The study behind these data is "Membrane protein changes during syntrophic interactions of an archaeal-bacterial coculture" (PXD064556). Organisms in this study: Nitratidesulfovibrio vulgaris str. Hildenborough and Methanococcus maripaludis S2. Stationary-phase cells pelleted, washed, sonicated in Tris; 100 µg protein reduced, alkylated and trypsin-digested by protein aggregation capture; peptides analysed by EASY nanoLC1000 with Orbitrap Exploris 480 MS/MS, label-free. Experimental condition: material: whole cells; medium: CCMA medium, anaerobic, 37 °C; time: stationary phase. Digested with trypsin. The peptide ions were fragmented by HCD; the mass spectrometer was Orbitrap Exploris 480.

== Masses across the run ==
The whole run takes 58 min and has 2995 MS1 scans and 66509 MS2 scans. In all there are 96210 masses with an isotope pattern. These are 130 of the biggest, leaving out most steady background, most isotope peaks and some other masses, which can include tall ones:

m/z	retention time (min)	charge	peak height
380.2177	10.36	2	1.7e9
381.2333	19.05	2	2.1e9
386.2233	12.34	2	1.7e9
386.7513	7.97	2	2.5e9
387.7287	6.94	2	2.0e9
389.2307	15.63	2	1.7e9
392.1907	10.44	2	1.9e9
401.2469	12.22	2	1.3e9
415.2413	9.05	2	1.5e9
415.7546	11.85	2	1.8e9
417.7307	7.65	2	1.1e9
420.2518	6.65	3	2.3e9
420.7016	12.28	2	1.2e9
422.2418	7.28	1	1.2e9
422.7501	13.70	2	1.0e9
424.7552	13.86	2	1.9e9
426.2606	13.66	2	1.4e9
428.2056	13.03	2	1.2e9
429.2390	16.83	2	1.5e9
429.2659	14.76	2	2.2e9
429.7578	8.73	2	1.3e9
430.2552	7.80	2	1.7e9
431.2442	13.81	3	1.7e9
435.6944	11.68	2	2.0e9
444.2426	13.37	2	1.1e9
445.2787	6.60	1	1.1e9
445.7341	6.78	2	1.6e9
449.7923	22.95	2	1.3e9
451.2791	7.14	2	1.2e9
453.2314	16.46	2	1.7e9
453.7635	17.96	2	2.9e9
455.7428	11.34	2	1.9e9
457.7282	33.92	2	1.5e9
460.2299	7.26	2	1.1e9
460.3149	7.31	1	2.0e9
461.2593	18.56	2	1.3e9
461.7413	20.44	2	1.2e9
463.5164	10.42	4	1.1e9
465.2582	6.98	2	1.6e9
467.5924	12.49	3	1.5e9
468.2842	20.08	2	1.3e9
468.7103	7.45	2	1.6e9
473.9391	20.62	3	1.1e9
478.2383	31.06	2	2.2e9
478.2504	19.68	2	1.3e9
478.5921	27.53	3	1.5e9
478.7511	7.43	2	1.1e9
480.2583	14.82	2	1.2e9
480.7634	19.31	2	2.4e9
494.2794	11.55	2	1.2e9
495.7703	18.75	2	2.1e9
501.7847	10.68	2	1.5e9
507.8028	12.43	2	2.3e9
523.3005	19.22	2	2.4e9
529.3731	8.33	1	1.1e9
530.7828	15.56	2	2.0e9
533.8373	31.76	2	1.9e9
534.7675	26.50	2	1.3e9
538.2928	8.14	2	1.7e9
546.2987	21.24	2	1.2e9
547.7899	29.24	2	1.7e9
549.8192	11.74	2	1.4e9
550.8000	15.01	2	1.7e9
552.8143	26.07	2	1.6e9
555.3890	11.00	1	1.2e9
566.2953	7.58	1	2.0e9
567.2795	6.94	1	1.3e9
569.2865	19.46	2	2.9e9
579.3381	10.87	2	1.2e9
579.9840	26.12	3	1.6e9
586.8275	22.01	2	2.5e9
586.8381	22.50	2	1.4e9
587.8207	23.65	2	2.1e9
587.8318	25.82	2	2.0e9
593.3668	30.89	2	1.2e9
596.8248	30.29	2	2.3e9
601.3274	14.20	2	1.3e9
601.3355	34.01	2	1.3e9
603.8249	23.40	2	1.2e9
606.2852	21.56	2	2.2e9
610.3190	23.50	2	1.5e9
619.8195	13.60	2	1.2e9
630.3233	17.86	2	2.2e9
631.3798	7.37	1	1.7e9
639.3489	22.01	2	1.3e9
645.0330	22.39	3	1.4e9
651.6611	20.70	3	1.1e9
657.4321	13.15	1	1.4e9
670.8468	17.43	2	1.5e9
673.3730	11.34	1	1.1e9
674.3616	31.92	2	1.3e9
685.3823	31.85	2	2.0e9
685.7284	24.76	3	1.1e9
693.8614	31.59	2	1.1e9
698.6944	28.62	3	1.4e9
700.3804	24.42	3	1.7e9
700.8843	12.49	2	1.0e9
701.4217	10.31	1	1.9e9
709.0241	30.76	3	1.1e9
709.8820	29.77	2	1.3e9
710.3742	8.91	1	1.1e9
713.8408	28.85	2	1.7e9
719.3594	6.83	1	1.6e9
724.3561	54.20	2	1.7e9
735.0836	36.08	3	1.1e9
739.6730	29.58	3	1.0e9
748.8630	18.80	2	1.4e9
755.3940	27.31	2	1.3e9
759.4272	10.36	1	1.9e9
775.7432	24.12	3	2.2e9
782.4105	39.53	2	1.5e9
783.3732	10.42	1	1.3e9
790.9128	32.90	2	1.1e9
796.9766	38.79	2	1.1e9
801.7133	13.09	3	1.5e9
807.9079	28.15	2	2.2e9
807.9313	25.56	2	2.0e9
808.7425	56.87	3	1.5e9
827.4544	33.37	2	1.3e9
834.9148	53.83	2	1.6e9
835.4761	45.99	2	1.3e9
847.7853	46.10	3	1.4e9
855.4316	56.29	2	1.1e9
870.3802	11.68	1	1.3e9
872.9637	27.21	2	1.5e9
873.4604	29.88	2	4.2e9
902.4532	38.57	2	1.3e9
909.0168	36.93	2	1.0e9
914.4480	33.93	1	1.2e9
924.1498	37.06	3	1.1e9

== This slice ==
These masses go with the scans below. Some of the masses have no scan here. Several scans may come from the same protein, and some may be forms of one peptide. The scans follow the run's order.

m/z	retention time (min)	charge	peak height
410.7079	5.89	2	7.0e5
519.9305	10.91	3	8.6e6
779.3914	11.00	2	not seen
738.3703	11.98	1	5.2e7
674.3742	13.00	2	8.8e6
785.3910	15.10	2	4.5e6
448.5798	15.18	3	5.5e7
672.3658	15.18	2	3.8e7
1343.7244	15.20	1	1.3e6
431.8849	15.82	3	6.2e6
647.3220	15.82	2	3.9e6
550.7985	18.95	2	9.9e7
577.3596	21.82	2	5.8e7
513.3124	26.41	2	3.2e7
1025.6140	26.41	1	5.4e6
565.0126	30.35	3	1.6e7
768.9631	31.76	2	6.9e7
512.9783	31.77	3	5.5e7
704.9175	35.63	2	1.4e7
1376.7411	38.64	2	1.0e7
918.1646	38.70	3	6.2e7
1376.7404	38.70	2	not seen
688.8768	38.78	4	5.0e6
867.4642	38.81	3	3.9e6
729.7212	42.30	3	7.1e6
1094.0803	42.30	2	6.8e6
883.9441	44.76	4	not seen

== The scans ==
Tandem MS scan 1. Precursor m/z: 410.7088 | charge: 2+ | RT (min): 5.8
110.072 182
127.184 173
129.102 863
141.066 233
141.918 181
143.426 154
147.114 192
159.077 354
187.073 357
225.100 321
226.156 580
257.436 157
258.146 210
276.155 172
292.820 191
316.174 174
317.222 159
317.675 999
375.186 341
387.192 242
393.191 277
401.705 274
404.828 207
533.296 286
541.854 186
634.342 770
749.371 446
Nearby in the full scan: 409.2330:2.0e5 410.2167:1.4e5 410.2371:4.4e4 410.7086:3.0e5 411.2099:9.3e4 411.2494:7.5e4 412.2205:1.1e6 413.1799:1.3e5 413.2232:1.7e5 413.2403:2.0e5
Rank 1: ADTKEEK
Posterior probability: 85%
From: Replication factor C large subunit (rfcL, Q6M0E9, Methanococcus maripaludis)
Ions assigned: 129.102 = y1-18, 147.114 = y1, 159.077 = a2, 187.073 = b2, 258.146 = y2-18, 276.155 = y2, 317.675 = y5^2+, 375.186 = y6^2+, 387.192 = y3-18, 401.705 = precursor-18^2+, 533.296 = y4, 634.342 = y5, 749.371 = y6

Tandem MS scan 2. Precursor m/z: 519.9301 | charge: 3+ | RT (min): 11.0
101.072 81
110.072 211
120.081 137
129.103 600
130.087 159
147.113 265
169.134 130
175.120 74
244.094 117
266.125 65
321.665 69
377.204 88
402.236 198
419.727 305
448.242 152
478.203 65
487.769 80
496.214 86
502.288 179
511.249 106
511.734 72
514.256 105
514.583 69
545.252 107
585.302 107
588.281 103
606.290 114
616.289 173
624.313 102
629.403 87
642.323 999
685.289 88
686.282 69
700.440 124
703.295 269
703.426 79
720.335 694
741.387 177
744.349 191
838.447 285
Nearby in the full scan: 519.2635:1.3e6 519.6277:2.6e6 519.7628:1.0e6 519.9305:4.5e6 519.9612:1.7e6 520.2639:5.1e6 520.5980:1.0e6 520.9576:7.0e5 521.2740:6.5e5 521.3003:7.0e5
Rank 1: KNEFSNPVGHATEK
Posterior probability: 99%
From: RsbT co-antagonist protein RsbRD N-terminal domain-containing protein (Dvul_1774, A0A0H3AAW8, Nitratidesulfovibrio vulgaris)
Ions assigned: 110.072 = imm(H), 120.081 = imm(F), 129.103 = y1-18, 130.087 = y1-17, 147.113 = y1, 244.094 = internal-NE, 266.125 = internal-GHA, 321.665 = y6^2+, 377.204 = y3, 419.727 = y8^2+, 448.242 = y4, 514.256 = precursor-17^3+, 585.302 = y5, 588.281 = b5-18, 606.290 = b5, 624.313 = y6-18, 642.323 = y6, 720.335 = b6, 741.387 = y7, 838.447 = y8
Likely co-fragmented peptide: RMAEGAQLAVKPSAK (3+), giving 402.236 = y4, 545.252 = b5, 616.289 = b6, 629.403 = y6, 700.440 = y7, 744.349 = b7

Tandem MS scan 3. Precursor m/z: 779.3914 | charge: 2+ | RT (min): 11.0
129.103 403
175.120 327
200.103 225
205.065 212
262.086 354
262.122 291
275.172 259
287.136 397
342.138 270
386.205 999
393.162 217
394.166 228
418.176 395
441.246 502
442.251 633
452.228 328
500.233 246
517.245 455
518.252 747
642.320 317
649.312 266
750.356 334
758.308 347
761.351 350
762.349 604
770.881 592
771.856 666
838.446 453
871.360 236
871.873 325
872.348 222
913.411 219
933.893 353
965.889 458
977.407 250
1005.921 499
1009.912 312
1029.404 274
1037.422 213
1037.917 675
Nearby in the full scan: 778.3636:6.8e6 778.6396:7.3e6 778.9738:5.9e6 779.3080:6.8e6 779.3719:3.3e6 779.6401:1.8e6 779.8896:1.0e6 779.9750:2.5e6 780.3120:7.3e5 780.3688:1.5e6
Rank 1: KNEFSNPVGHATEK
Posterior probability: 60%
From: RsbT co-antagonist protein RsbRD N-terminal domain-containing protein (Dvul_1774, A0A0H3AAW8, Nitratidesulfovibrio vulgaris), if the peptide is right
Ions assigned: 129.103 = y1-18, 642.320 = y6, 649.312 = y12-18^2+, 770.881 = precursor-17^2+, 838.446 = y8

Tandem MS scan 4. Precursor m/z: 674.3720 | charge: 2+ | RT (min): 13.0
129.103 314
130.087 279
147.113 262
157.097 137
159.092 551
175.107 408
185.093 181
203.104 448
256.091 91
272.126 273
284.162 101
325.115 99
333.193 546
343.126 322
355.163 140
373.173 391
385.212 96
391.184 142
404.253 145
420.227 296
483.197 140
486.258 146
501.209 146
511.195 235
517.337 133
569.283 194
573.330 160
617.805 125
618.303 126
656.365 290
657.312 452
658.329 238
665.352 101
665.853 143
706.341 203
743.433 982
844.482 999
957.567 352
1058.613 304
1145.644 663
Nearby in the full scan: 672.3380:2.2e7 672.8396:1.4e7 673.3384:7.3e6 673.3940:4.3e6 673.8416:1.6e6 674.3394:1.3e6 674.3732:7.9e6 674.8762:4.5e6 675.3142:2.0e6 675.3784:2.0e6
Rank 1: TTSTITPELKEK
Posterior probability: 99%
From: RsbT co-antagonist protein RsbRD N-terminal domain-containing protein (Dvul_1774, A0A0H3AAW8, Nitratidesulfovibrio vulgaris)
Ions assigned: 129.103 = y1-18, 130.087 = y1-17, 147.113 = y1, 175.107 = a2, 185.093 = b2-18, 203.104 = b2, 272.126 = b3-18, 373.173 = b4-18, 391.184 = b4, 404.253 = y3, 486.258 = b5-18, 517.337 = y4, 573.330 = y10^2+, 743.433 = y6, 844.482 = y7, 957.567 = y8, 1058.613 = y9, 1145.644 = y10

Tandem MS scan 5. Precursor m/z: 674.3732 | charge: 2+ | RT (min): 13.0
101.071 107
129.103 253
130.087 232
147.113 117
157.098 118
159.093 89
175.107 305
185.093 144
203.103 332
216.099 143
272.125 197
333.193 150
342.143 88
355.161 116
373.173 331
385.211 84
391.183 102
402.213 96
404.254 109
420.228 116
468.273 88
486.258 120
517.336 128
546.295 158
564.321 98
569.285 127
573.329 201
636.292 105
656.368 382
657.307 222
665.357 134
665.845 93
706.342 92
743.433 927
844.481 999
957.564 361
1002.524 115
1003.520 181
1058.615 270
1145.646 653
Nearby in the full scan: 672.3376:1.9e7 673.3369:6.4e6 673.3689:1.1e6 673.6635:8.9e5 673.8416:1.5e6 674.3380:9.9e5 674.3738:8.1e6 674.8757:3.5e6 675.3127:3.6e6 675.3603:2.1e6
The same precursor as scan 4 and at about the same time. Recurring here: that scan's y3, y4, y6, y7, y8, y9, y10 and y10^2+.
Rank 1: TTSTITPELKEK
Posterior probability: 99%
From: RsbT co-antagonist protein RsbRD N-terminal domain-containing protein (Dvul_1774, A0A0H3AAW8, Nitratidesulfovibrio vulgaris)
Ions assigned: 129.103 = y1-18, 130.087 = y1-17, 147.113 = y1, 175.107 = a2, 185.093 = b2-18, 203.103 = b2, 272.125 = b3-18, 373.173 = b4-18, 391.183 = b4, 404.254 = y3, 486.258 = b5-18, 517.336 = y4, 564.321 = y10-18^2+, 573.329 = y10^2+, 743.433 = y6, 844.481 = y7, 957.564 = y8, 1058.615 = y9, 1145.646 = y10

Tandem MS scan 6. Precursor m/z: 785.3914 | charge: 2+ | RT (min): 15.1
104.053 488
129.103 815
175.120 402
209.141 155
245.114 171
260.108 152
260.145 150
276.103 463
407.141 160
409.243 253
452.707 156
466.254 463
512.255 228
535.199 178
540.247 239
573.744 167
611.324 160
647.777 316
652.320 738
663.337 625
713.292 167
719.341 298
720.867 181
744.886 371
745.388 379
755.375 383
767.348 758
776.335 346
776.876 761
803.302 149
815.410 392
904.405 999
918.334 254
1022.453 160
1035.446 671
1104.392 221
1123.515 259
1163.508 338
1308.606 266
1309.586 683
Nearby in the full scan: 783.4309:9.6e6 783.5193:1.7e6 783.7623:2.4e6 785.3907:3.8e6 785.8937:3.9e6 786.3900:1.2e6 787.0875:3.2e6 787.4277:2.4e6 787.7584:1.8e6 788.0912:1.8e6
Rank 1: RAEMIVDRPAGEPE
Posterior probability: 60%
From: RsbT co-antagonist protein RsbRD N-terminal domain-containing protein (Dvul_1774, A0A0H3AAW8, Nitratidesulfovibrio vulgaris), if the peptide is right
Ions assigned: 104.053 = imm(M), 245.114 = y2, 663.337 = b12^2+, 755.375 = y7, 776.876 = precursor-17^2+, 815.410 = b7

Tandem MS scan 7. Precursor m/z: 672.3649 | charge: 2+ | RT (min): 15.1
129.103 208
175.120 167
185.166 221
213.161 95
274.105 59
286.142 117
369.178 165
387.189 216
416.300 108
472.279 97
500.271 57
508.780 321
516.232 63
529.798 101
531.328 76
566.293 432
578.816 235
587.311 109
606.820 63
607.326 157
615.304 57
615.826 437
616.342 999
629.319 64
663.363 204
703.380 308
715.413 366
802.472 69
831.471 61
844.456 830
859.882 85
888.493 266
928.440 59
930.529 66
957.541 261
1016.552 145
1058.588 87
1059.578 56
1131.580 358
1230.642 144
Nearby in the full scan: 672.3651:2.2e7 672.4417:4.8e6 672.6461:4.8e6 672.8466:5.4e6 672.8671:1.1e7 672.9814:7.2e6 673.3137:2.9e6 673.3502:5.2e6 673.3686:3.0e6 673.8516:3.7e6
Rank 1: IGDTIEVPEKSR
Posterior probability: 99%
From: Small ribosomal subunit protein uS4 (rpsD, Q72CF5, Nitratidesulfovibrio vulgaris)
Ions assigned: 175.120 = y1, 274.105 = internal-GDT, 286.142 = b3, 369.178 = b4-18, 387.189 = b4, 472.279 = a5, 500.271 = b5, 529.798 = y9^2+, 587.311 = y10^2+, 606.820 = y11-18^2+, 615.826 = y11^2+, 616.342 = y5, 629.319 = b6, 663.363 = precursor-18^2+, 715.413 = y6, 844.456 = y7, 957.541 = y8, 1058.588 = y9, 1230.642 = y11

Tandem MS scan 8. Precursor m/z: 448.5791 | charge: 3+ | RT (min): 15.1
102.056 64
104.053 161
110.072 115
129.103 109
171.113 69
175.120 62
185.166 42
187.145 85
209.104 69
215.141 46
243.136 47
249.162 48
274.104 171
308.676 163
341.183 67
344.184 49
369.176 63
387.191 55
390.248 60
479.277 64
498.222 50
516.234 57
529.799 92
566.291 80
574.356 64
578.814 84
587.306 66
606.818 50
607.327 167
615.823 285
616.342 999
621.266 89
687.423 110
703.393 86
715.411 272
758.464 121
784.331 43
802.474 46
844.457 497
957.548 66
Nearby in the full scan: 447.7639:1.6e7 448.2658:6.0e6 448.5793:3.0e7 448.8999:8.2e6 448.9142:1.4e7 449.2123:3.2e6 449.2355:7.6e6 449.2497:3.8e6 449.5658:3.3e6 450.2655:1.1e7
The same neutral mass as scan 7, at another charge and at about the same time. Shared peaks include scan 7's y1, y5, y6, y7, y8, y9^2+, y10^2+ and y11^2+.
Rank 1: IGDTIEVPEKSR
Posterior probability: 99%
From: Small ribosomal subunit protein uS4 (rpsD, Q72CF5, Nitratidesulfovibrio vulgaris)
Ions assigned: 102.056 = imm(E), 171.113 = b2, 175.120 = y1, 187.145 = internal-TI-28, 215.141 = internal-TI, 243.136 = internal-IE, 274.104 = internal-GDT, 308.676 = y5^2+, 344.184 = internal-TIE, 369.176 = b4-18, 387.191 = b4, 390.248 = y3, 479.277 = y8^2+, 529.799 = y9^2+, 587.306 = y10^2+, 606.818 = y11-18^2+, 615.823 = y11^2+, 616.342 = y5, 715.411 = y6, 844.457 = y7, 957.548 = y8

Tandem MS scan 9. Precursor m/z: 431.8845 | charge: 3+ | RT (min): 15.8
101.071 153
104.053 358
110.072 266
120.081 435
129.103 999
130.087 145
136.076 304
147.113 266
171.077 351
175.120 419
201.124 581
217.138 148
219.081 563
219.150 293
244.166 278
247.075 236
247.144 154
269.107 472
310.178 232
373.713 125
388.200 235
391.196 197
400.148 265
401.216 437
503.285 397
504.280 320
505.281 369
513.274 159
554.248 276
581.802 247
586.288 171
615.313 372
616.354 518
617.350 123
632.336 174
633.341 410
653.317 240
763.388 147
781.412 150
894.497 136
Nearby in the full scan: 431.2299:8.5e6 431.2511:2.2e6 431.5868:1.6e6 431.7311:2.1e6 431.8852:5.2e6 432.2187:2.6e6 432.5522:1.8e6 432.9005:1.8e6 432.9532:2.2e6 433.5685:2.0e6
Rank 1: MHMLKVDEYK
Posterior probability: 99%
From: RsbT co-antagonist protein RsbRD N-terminal domain-containing protein (Dvul_1774, A0A0H3AAW8, Nitratidesulfovibrio vulgaris)
Ions assigned: 104.053 = imm(M), 110.072 = imm(H), 129.103 = y1-18, 130.087 = y1-17, 136.076 = imm(Y), 147.113 = y1, 269.107 = b2, 310.178 = y2, 400.148 = b3, 513.274 = y8^2+, 554.248 = y4, 581.802 = y9^2+, 653.317 = y5, 781.412 = y6, 894.497 = y7

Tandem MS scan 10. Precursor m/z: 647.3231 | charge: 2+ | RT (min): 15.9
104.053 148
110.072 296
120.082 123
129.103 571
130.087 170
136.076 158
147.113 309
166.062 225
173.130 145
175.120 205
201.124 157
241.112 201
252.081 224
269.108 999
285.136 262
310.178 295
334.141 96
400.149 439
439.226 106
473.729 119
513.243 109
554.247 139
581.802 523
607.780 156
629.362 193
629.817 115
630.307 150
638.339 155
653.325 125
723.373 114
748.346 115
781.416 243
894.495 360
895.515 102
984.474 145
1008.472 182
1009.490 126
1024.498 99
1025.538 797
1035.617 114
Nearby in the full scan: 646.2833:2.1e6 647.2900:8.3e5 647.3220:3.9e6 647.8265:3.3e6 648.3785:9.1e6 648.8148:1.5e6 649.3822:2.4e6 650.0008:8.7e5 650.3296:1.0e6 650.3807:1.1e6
Same neutral mass as scan 9, in a different charge state and at about the same time. Recurring here: scan 9's b2, b3, y1, y2, y4, y6, y7 and y9^2+.
Rank 1: MHMLKVDEYK
Posterior probability: 99%
From: RsbT co-antagonist protein RsbRD N-terminal domain-containing protein (Dvul_1774, A0A0H3AAW8, Nitratidesulfovibrio vulgaris)
Ions assigned: 104.053 = imm(M), 110.072 = imm(H), 129.103 = y1-18, 130.087 = y1-17, 136.076 = imm(Y), 147.113 = y1, 241.112 = a2, 269.108 = b2, 310.178 = y2, 400.149 = b3, 554.247 = y4, 581.802 = y9^2+, 723.373 = b6-17, 781.416 = y6, 894.495 = y7, 984.474 = b8, 1025.538 = y8

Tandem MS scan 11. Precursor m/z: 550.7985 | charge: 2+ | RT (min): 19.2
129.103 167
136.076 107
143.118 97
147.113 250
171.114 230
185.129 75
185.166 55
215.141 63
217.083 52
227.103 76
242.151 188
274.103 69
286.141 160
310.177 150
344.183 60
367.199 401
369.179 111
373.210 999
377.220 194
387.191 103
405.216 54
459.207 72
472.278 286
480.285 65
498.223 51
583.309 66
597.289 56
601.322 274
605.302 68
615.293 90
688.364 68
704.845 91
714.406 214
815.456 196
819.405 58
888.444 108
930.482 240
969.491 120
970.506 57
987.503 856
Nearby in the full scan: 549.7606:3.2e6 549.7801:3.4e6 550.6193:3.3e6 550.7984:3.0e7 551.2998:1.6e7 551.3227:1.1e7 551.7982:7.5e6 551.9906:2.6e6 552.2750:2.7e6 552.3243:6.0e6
Compared with scan 7, the neutral mass is about 243.13 Da lighter. Shared peaks include scan 7's b3 and b4. Shifted by that mass: scan 7's y5 to 373.210 (y3 here), y6 to 472.278 (y4 here), y7 to 601.322 (y5 here), y8 to 714.406 (y6 here), y9 to 815.456 (y7 here).
Rank 1: IGDTIEVPEK
Posterior probability: 99%
From: Small ribosomal subunit protein uS4 (rpsD, Q72CF5, Nitratidesulfovibrio vulgaris)
Ions assigned: 129.103 = y1-18, 143.118 = a2, 147.113 = y1, 171.114 = b2, 215.141 = internal-TI, 217.083 = internal-DT, 227.103 = internal-PE, 274.103 = internal-GDT, 286.141 = b3, 344.183 = internal-TIE, 369.179 = b4-18, 373.210 = y3, 387.191 = b4, 459.207 = internal-DTIE, 472.278 = y4, 583.309 = y5-18, 601.322 = y5, 714.406 = y6, 815.456 = y7, 930.482 = y8, 969.491 = y9-18, 987.503 = y9

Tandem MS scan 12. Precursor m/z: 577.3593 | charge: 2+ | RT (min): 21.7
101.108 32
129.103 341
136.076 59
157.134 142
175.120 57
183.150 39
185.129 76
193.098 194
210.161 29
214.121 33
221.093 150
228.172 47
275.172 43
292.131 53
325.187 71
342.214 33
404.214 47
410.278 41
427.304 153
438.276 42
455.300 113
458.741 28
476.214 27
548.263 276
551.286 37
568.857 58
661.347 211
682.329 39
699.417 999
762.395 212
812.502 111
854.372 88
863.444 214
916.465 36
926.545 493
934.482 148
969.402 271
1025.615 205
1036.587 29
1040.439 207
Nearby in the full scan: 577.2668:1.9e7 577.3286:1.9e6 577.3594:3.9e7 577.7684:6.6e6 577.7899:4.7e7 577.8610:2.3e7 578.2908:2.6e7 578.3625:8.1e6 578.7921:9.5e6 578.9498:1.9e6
Rank 1: KVNIPSLQVR
Posterior probability: 99%
From: Small ribosomal subunit protein uS4 (rpsD, Q72CF5, Nitratidesulfovibrio vulgaris)
Ions assigned: 101.108 = a1, 175.120 = y1, 210.161 = b2-18, 214.121 = internal-VN, 228.172 = b2, 325.187 = b3-17, 342.214 = b3, 427.304 = a4, 438.276 = b4-17, 455.300 = b4, 699.417 = y6, 812.502 = y7, 926.545 = y8, 1025.615 = y9
Likely co-fragmented peptide: IADGDMFEGAK (2+), giving 185.129 = b2, 275.172 = y3, 404.214 = y4, 551.286 = y5, 682.329 = y6, 854.372 = y8, 969.402 = y9, 1040.439 = y10

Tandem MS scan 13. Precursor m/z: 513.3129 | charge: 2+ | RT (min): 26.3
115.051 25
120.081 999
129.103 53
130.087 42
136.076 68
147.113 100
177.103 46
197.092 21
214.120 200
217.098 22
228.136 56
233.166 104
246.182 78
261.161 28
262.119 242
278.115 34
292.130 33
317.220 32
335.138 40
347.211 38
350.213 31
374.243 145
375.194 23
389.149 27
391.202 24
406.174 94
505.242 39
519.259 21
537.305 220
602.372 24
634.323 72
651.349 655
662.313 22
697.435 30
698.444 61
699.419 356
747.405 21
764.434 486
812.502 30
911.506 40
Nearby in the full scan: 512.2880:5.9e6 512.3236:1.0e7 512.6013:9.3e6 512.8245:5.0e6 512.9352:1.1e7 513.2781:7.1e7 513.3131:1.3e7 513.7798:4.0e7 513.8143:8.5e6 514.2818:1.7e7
Compared with scan 12, the neutral mass is about 128.09 Da lighter. The peaks in common include that scan's y6 and y7. Moved by the same mass: scan 12's b3 to 214.120 (b2 here).
Rank 1: VNIPSLQVR
Posterior probability: 90%
From: Small ribosomal subunit protein uS4 (rpsD, Q72CF5, Nitratidesulfovibrio vulgaris)
Ions assigned: 197.092 = b2-17, 214.120 = b2, 350.213 = y6^2+, 699.419 = y6, 812.502 = y7

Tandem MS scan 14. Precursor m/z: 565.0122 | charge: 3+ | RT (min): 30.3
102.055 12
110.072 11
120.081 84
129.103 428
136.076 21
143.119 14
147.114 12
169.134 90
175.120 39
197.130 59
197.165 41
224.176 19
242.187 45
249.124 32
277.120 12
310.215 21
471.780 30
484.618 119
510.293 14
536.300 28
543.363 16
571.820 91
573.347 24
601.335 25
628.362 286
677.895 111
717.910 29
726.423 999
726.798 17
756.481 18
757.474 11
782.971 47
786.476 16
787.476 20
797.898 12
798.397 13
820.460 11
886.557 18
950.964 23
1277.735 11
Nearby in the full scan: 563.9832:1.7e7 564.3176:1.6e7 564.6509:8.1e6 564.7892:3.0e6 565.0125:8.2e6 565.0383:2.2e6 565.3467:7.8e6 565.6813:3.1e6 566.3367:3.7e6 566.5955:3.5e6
Rank 1: KIPVLAEAQEVIARR
Posterior probability: 99%
From: Small ribosomal subunit protein uS4 (rpsD, Q72CF5, Nitratidesulfovibrio vulgaris)
Ions assigned: 102.055 = imm(E), 169.134 = internal-PV-28, 175.120 = y1, 197.130 = internal-PV, 224.176 = b2-18, 242.187 = b2, 310.215 = internal-IPV, 471.780 = y8^2+, 484.618 = y13^3+, 510.293 = internal-PVLAE, 536.300 = y9^2+, 571.820 = y10^2+, 628.362 = y11^2+, 677.895 = y12^2+, 717.910 = y13-17^2+, 726.423 = y13^2+, 782.971 = y14^2+

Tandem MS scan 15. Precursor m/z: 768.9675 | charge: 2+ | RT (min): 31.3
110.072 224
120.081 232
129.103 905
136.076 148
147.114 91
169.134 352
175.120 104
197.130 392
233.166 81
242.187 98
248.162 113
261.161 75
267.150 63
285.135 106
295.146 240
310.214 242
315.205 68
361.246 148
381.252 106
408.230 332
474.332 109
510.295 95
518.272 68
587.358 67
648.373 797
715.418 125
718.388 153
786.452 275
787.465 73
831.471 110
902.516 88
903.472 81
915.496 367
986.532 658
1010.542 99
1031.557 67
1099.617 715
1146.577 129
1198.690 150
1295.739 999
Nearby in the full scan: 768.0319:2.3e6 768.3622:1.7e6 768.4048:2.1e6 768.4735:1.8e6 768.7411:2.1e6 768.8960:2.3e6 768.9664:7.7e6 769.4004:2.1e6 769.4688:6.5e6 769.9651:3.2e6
Against scan 14, this peptide measures about 156.09 Da lighter. Shared peaks include that scan's b2 and y1. Shifted by that mass, divided by the ion's charge: that scan's y13^2+ to 648.373 (y12^2+ here).
Rank 1: KIPVLAEAQEVIAR
Posterior probability: 99%
From: Small ribosomal subunit protein uS4 (rpsD, Q72CF5, Nitratidesulfovibrio vulgaris)
Ions assigned: 169.134 = internal-PV-28, 175.120 = y1, 197.130 = internal-PV, 242.187 = b2, 310.214 = internal-IPV, 381.252 = internal-PVLA, 510.295 = internal-PVLAE, 587.358 = y5, 648.373 = y12^2+, 715.418 = y6, 786.452 = y7, 915.496 = y8, 986.532 = y9, 1099.617 = y10, 1198.690 = y11, 1295.739 = y12
Likely co-fragmented peptide: AATFDEALSIANGTR (2+), giving 518.272 = y5, 718.388 = y7, 831.471 = y8, 902.516 = y9, 1031.557 = y10, 1146.577 = y11

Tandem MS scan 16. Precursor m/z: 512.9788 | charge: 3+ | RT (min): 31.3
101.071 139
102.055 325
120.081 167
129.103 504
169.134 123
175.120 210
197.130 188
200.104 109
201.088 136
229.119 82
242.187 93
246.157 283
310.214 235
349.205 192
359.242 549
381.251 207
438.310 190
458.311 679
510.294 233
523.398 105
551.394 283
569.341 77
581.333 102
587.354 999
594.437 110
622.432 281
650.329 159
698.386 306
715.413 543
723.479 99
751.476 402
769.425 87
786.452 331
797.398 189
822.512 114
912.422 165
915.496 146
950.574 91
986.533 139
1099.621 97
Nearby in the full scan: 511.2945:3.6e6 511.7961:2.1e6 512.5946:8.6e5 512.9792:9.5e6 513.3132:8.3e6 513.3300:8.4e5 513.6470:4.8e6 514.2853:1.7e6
Same neutral mass as scan 15, at another charge and at about the same time. The peaks in common include scan 15's b2, y1, y5, y6, y7, y8, y9 and y10.
Rank 1: KIPVLAEAQEVIAR
Posterior probability: 99%
From: Small ribosomal subunit protein uS4 (rpsD, Q72CF5, Nitratidesulfovibrio vulgaris)
Ions assigned: 101.071 = imm(Q), 102.055 = imm(E), 169.134 = internal-PV-28, 175.120 = y1, 197.130 = internal-PV, 200.104 = internal-AQ, 201.088 = internal-AE, 229.119 = internal-EV, 242.187 = b2, 246.157 = y2, 310.214 = internal-IPV, 349.205 = y6-18^2+, 359.242 = y3, 381.251 = internal-PVLA, 438.310 = b4, 458.311 = y4, 510.294 = internal-PVLAE, 523.398 = a5, 551.394 = b5, 569.341 = y5-18, 581.333 = b11-17^2+, 587.354 = y5, 594.437 = a6, 622.432 = b6, 698.386 = y6-17, 715.413 = y6, 723.479 = a7, 751.476 = b7, 769.425 = y7-17, 786.452 = y7, 822.512 = b8, 915.496 = y8, 950.574 = b9, 986.533 = y9, 1099.621 = y10

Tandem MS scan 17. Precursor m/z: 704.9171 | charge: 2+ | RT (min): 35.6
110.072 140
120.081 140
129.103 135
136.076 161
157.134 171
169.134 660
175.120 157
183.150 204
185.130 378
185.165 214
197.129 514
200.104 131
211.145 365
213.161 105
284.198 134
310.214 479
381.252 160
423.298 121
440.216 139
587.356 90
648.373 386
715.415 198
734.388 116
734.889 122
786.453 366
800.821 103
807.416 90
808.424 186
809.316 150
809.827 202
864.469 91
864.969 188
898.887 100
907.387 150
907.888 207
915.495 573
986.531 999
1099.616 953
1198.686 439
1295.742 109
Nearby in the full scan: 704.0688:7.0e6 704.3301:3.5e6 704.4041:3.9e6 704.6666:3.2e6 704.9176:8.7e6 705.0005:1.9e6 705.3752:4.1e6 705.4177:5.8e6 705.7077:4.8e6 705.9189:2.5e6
Against scan 16, the neutral mass is about 128.09 Da lighter. Shared peaks include that scan's y1, y5, y6, y7, y8, y9 and y10. Shifted by that mass: that scan's b4 to 310.214 (b3 here), b5 to 423.298 (b4 here).
Rank 1: IPVLAEAQEVIAR
Posterior probability: 99%
From: Small ribosomal subunit protein uS4 (rpsD, Q72CF5, Nitratidesulfovibrio vulgaris)
Ions assigned: 157.134 = internal-LA-28, 169.134 = internal-PV-28, 175.120 = y1, 183.150 = a2, 185.130 = internal-LA, 185.165 = internal-VL-28, 197.129 = internal-PV, 200.104 = internal-AQ, 211.145 = b2, 213.161 = internal-VL, 284.198 = internal-VLA, 310.214 = b3, 381.252 = internal-PVLA, 423.298 = b4, 587.356 = y5, 648.373 = y12^2+, 715.415 = y6, 786.453 = y7, 915.495 = y8, 986.531 = y9, 1099.616 = y10, 1198.686 = y11, 1295.742 = y12

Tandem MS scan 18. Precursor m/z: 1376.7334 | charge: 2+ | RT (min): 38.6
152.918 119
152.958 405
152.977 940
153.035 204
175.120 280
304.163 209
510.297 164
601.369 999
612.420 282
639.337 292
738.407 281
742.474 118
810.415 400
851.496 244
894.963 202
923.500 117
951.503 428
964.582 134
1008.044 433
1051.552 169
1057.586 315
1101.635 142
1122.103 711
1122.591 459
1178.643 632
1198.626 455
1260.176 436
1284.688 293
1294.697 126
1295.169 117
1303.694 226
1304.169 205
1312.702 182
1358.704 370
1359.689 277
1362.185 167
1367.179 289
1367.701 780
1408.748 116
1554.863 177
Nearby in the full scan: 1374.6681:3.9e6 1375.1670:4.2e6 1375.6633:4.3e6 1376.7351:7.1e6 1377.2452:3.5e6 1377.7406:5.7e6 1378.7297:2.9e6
Rank 1: ALPQREDIQFPINEHLIVELYSK
Posterior probability: 90%
From: Small ribosomal subunit protein uS4 (rpsD, Q72CF5, Nitratidesulfovibrio vulgaris)
Ions assigned: 510.297 = y4, 639.337 = y5, 738.407 = y6, 810.415 = b7, 851.496 = y7, 894.963 = b15^2+, 923.500 = b8, 951.503 = b16^2+, 964.582 = y8, 1008.044 = b17^2+, 1051.552 = b9, 1057.586 = b18^2+, 1101.635 = y9, 1122.103 = b19^2+, 1178.643 = b20^2+, 1198.626 = b10, 1260.176 = b21^2+, 1284.688 = y21^2+, 1294.697 = b22-18^2+, 1295.169 = b22-17^2+, 1303.694 = b22^2+, 1554.863 = y13

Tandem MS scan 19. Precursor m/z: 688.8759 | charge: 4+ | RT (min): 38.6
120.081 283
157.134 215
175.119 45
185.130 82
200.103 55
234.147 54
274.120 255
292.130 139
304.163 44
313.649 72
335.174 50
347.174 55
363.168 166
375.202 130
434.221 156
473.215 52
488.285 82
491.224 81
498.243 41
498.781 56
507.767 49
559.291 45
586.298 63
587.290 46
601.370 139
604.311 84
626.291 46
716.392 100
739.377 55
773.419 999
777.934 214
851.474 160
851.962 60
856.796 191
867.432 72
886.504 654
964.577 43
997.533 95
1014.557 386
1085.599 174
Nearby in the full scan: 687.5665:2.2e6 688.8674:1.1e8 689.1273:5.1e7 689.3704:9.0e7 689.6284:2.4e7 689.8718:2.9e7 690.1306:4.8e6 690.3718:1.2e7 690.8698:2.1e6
Rank 1: ALPQREDIQFPINEHLIVELYSK
Posterior probability: 60%
From: Small ribosomal subunit protein uS4 (rpsD, Q72CF5, Nitratidesulfovibrio vulgaris), if the peptide is right
Ions assigned: 120.081 = imm(F), 157.134 = a2, 185.130 = b2, 234.147 = y2, 626.291 = internal-PQRED, 739.377 = internal-PQREDI, 777.934 = y13^2+, 851.474 = y14^2+, 856.796 = y21^3+, 964.577 = y8
Likely co-fragmented peptide: GSFAQLGDLLAER (2+), giving 175.119 = y1, 292.130 = b3, 304.163 = y2, 363.168 = b4, 375.202 = y3, 488.285 = y4, 601.370 = y5, 604.311 = b6, 773.419 = y7, 886.504 = y8, 1085.599 = y10

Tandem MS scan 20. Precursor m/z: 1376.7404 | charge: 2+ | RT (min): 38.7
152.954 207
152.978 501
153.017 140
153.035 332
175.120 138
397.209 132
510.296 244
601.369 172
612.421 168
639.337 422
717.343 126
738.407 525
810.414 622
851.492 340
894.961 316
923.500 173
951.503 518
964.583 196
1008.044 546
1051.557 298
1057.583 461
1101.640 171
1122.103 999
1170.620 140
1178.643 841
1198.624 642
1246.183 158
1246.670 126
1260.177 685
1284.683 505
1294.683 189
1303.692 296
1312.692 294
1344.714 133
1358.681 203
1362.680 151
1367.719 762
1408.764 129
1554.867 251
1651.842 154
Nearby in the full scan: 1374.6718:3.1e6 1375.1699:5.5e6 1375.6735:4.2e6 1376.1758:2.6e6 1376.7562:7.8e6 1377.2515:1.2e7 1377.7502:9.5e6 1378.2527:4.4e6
Same precursor as scan 18 and at about the same time. The peaks in common include that scan's y4, y5, y6, y7, y8, y9, y13 and y21^2+.
Rank 1: ALPQREDIQFPINEHLIVELYSK
Posterior probability: 99%
From: Small ribosomal subunit protein uS4 (rpsD, Q72CF5, Nitratidesulfovibrio vulgaris)
Ions assigned: 397.209 = y3, 510.296 = y4, 639.337 = y5, 738.407 = y6, 810.414 = b7, 851.492 = y7, 894.961 = b15^2+, 923.500 = b8, 951.503 = b16^2+, 964.583 = y8, 1008.044 = b17^2+, 1051.557 = b9, 1057.583 = b18^2+, 1101.640 = y9, 1122.103 = b19^2+, 1178.643 = b20^2+, 1198.624 = b10, 1260.177 = b21^2+, 1284.683 = y21^2+, 1294.683 = b22-18^2+, 1303.692 = b22^2+, 1344.714 = y11, 1408.764 = b12, 1554.867 = y13, 1651.842 = b14

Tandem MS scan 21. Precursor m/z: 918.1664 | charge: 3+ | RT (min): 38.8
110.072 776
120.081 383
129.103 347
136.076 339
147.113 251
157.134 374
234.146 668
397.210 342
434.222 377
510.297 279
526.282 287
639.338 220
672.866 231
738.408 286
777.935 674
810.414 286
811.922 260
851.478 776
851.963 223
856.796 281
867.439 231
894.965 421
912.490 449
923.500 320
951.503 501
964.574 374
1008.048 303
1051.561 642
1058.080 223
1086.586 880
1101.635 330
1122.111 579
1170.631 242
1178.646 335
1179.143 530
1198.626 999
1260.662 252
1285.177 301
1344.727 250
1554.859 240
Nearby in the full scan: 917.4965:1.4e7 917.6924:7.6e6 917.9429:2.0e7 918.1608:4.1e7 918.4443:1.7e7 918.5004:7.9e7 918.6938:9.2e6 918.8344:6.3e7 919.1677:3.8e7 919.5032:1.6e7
Same neutral mass as scan 20, in a different charge state and at about the same time. The peaks in common include that scan's y3, y4, y5, y6, y8, y9, y11 and y13.
Rank 1: ALPQREDIQFPINEHLIVELYSK
Posterior probability: 99%
From: Small ribosomal subunit protein uS4 (rpsD, Q72CF5, Nitratidesulfovibrio vulgaris)
Ions assigned: 110.072 = imm(H), 120.081 = imm(F), 129.103 = y1-18, 136.076 = imm(Y), 147.113 = y1, 157.134 = a2, 234.146 = y2, 397.210 = y3, 510.297 = y4, 526.282 = b9^2+, 639.338 = y5, 672.866 = y11^2+, 738.408 = y6, 777.935 = y13^2+, 810.414 = b7, 856.796 = y21^3+, 894.965 = b15^2+, 912.490 = precursor-17^3+, 923.500 = b8, 951.503 = b16^2+, 964.574 = y8, 1008.048 = b17^2+, 1051.561 = b9, 1101.635 = y9, 1122.111 = b19^2+, 1170.631 = a10, 1178.646 = b20^2+, 1179.143 = b20^2+ isotope, 1198.626 = b10, 1344.727 = y11, 1554.859 = y13

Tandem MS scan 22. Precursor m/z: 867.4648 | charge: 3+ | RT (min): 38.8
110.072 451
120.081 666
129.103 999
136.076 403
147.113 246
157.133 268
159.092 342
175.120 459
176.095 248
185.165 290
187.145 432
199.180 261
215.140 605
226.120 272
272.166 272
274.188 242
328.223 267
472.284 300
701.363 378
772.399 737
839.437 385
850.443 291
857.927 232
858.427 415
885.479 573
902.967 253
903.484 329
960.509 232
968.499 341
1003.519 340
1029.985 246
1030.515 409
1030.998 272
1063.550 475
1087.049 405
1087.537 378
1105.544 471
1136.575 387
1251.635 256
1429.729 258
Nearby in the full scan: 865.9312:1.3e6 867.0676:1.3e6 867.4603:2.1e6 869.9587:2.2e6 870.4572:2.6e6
Rank 1: TLIVLDEVDGLSGNDDRGGVAEIIK with an M+2 precursor
Posterior probability: 75%
From: Replication factor C large subunit (rfcL, Q6M0E9, Methanococcus maripaludis), if the peptide is right
Ions assigned: 129.103 = y1-18, 147.113 = y1, 187.145 = y3^2+, 215.140 = b2, 328.223 = b3, 772.399 = y15^2+, 858.427 = y17^2+, 1029.985 = y20^2+

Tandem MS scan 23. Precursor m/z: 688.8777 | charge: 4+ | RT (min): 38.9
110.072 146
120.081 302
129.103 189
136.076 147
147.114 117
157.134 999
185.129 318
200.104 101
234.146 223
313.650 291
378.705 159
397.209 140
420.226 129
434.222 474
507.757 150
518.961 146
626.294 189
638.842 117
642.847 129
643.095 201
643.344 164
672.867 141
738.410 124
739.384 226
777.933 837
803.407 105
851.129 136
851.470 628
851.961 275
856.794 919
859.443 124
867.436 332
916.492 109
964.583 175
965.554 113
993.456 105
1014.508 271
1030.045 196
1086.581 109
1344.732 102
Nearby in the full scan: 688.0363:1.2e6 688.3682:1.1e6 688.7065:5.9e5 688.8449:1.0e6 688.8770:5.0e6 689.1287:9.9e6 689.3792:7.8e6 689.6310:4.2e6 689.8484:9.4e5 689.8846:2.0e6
The same neutral mass as scan 21, at another charge and at about the same time. The peaks in common include scan 21's y2, y3, y6, y8, y11, y11^2+, y13^2+ and y21^3+.
Rank 1: ALPQREDIQFPINEHLIVELYSK
Posterior probability: 90%
From: Small ribosomal subunit protein uS4 (rpsD, Q72CF5, Nitratidesulfovibrio vulgaris)
Ions assigned: 110.072 = imm(H), 120.081 = imm(F), 129.103 = y1-18, 136.076 = imm(Y), 147.114 = y1, 157.134 = a2, 185.129 = b2, 234.146 = y2, 397.209 = y3, 518.961 = y13^3+, 626.294 = internal-PQRED, 642.847 = y21^4+, 643.095 = y21^4+ isotope, 643.344 = y21^4+ 2nd isotope, 672.867 = y11^2+, 738.410 = y6, 739.384 = internal-PQREDI, 777.933 = y13^2+, 851.470 = y14^2+, 856.794 = y21^3+, 964.583 = y8, 1344.732 = y11

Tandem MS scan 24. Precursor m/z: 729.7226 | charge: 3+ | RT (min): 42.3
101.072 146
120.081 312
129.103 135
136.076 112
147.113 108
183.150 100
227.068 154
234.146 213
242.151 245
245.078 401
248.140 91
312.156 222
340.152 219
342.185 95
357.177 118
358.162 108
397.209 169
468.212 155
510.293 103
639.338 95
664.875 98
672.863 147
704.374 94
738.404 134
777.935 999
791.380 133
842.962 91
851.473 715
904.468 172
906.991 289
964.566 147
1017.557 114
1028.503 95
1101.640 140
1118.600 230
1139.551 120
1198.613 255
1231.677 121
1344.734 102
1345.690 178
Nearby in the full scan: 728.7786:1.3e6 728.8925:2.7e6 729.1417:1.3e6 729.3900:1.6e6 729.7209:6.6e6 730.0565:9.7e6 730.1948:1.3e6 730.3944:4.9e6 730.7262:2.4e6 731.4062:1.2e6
Relative to scan 18, the neutral mass is about 565.31 Da lighter. Recurring here: scan 18's y4, y5, y6, y8 and y9.
Rank 1: EDIQFPINEHLIVELYSK
Posterior probability: 99%
From: Small ribosomal subunit protein uS4 (rpsD, Q72CF5, Nitratidesulfovibrio vulgaris)
Ions assigned: 101.072 = imm(Q), 120.081 = imm(F), 129.103 = y1-18, 136.076 = imm(Y), 147.113 = y1, 227.068 = b2-18, 234.146 = y2, 242.151 = internal-IQ, 245.078 = b2, 340.152 = b3-18, 357.177 = internal-DIQ, 358.162 = b3, 397.209 = y3, 468.212 = b4-18, 510.293 = y4, 639.338 = y5, 672.863 = y11^2+, 704.374 = internal-PINEHL, 738.404 = y6, 777.935 = y13^2+, 842.962 = y14-17^2+, 906.991 = y15-17^2+, 964.566 = y8, 1101.640 = y9, 1344.734 = y11

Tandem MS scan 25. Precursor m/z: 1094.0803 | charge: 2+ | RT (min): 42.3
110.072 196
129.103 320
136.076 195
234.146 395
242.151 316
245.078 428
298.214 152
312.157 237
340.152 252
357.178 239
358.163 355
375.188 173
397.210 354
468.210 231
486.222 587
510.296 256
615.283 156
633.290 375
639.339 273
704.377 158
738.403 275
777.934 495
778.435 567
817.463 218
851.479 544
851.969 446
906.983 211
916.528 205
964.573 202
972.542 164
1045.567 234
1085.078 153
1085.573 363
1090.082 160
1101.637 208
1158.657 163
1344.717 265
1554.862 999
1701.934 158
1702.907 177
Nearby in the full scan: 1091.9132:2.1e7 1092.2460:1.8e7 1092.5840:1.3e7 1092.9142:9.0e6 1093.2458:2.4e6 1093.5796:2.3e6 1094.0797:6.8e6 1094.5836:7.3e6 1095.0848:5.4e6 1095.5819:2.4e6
The same neutral mass as scan 24, in a different charge state and at about the same time. The peaks in common include that scan's y3, y4, y5, y6, y8, y9, y11 and y13^2+.
Rank 1: EDIQFPINEHLIVELYSK
Posterior probability: 99%
From: Small ribosomal subunit protein uS4 (rpsD, Q72CF5, Nitratidesulfovibrio vulgaris)
Ions assigned: 110.072 = imm(H), 129.103 = y1-18, 136.076 = imm(Y), 234.146 = y2, 242.151 = internal-IQ, 245.078 = b2, 340.152 = b3-18, 357.178 = internal-DIQ, 358.163 = b3, 397.210 = y3, 468.210 = b4-18, 486.222 = b4, 510.296 = y4, 615.283 = b5-18, 633.290 = b5, 639.339 = y5, 704.377 = internal-PINEHL, 738.403 = y6, 777.934 = y13^2+, 778.435 = y13^2+ isotope, 906.983 = y15-17^2+, 964.573 = y8, 1085.078 = precursor-18^2+, 1085.573 = precursor-17^2+, 1101.637 = y9, 1344.717 = y11, 1554.862 = y13, 1701.934 = y14

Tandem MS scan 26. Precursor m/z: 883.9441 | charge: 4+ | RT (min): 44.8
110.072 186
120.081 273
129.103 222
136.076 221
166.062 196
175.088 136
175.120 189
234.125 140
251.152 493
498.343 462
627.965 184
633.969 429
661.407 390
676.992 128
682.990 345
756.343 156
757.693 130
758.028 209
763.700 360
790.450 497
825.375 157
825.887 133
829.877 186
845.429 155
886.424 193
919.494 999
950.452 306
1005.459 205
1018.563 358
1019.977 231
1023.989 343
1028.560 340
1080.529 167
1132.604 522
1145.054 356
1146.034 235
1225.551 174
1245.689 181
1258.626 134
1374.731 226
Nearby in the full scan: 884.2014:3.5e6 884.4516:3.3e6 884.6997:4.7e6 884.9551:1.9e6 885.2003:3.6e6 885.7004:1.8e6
Rank 1: unassigned

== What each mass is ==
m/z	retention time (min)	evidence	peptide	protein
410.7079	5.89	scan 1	ADTKEEK	rfcL
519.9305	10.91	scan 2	KNEFSNPVGHATEK	RsbT co-antagonist protein RsbRD N-terminal domain-containing protein (A0A0H3AAW8)
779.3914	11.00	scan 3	KNEFSNPVGHATEK (uncertain)	RsbT co-antagonist protein RsbRD N-terminal domain-containing protein (A0A0H3AAW8), if the peptide is right
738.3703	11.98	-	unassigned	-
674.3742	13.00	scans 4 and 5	TTSTITPELKEK	RsbT co-antagonist protein RsbRD N-terminal domain-containing protein (A0A0H3AAW8)
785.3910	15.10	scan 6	RAEMIVDRPAGEPE (uncertain)	RsbT co-antagonist protein RsbRD N-terminal domain-containing protein (A0A0H3AAW8), if the peptide is right
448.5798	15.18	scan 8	IGDTIEVPEKSR	rpsD
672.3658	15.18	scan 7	IGDTIEVPEKSR	rpsD
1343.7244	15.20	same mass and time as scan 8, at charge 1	IGDTIEVPEKSR	rpsD
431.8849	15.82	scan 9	MHMLKVDEYK	RsbT co-antagonist protein RsbRD N-terminal domain-containing protein (A0A0H3AAW8)
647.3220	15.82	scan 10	MHMLKVDEYK	RsbT co-antagonist protein RsbRD N-terminal domain-containing protein (A0A0H3AAW8)
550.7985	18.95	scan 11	IGDTIEVPEK	rpsD
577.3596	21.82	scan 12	KVNIPSLQVR	rpsD
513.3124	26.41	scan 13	VNIPSLQVR	rpsD
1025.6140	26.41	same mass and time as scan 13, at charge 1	VNIPSLQVR	rpsD
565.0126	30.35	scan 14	KIPVLAEAQEVIARR	rpsD
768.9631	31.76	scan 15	KIPVLAEAQEVIAR	rpsD
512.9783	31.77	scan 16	KIPVLAEAQEVIAR	rpsD
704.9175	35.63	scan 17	IPVLAEAQEVIAR	rpsD
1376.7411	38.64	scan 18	ALPQREDIQFPINEHLIVELYSK	rpsD
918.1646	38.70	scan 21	ALPQREDIQFPINEHLIVELYSK	rpsD
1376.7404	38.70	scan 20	ALPQREDIQFPINEHLIVELYSK	rpsD
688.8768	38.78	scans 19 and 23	ALPQREDIQFPINEHLIVELYSK	rpsD
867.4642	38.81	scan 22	TLIVLDEVDGLSGNDDRGGVAEIIK with an M+2 precursor (uncertain)	rfcL, if the peptide is right
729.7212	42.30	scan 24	EDIQFPINEHLIVELYSK	rpsD
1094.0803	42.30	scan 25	EDIQFPINEHLIVELYSK	rpsD
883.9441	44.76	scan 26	unassigned	-

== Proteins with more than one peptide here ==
- Scans 2, 4, 5, 9 and 10: 3 peptides of RsbT co-antagonist protein RsbRD N-terminal domain-containing protein (Dvul_1774, A0A0H3AAW8, Nitratidesulfovibrio vulgaris). These scans cover residues 6-17, 42-55 and 148-157 of its 179 residues. Scans 3 and 6 may belong here too.
- Scans 7, 8, 11, 12, 13, 14, 15, 16, 17, 18, 20, 21, 23, 24 and 25: 9 peptides of Small ribosomal subunit protein uS4 (rpsD, Q72CF5, Nitratidesulfovibrio vulgaris). These scans cover residues 131-167 and 186-208 of its 208 residues. Scan 19 may belong here too.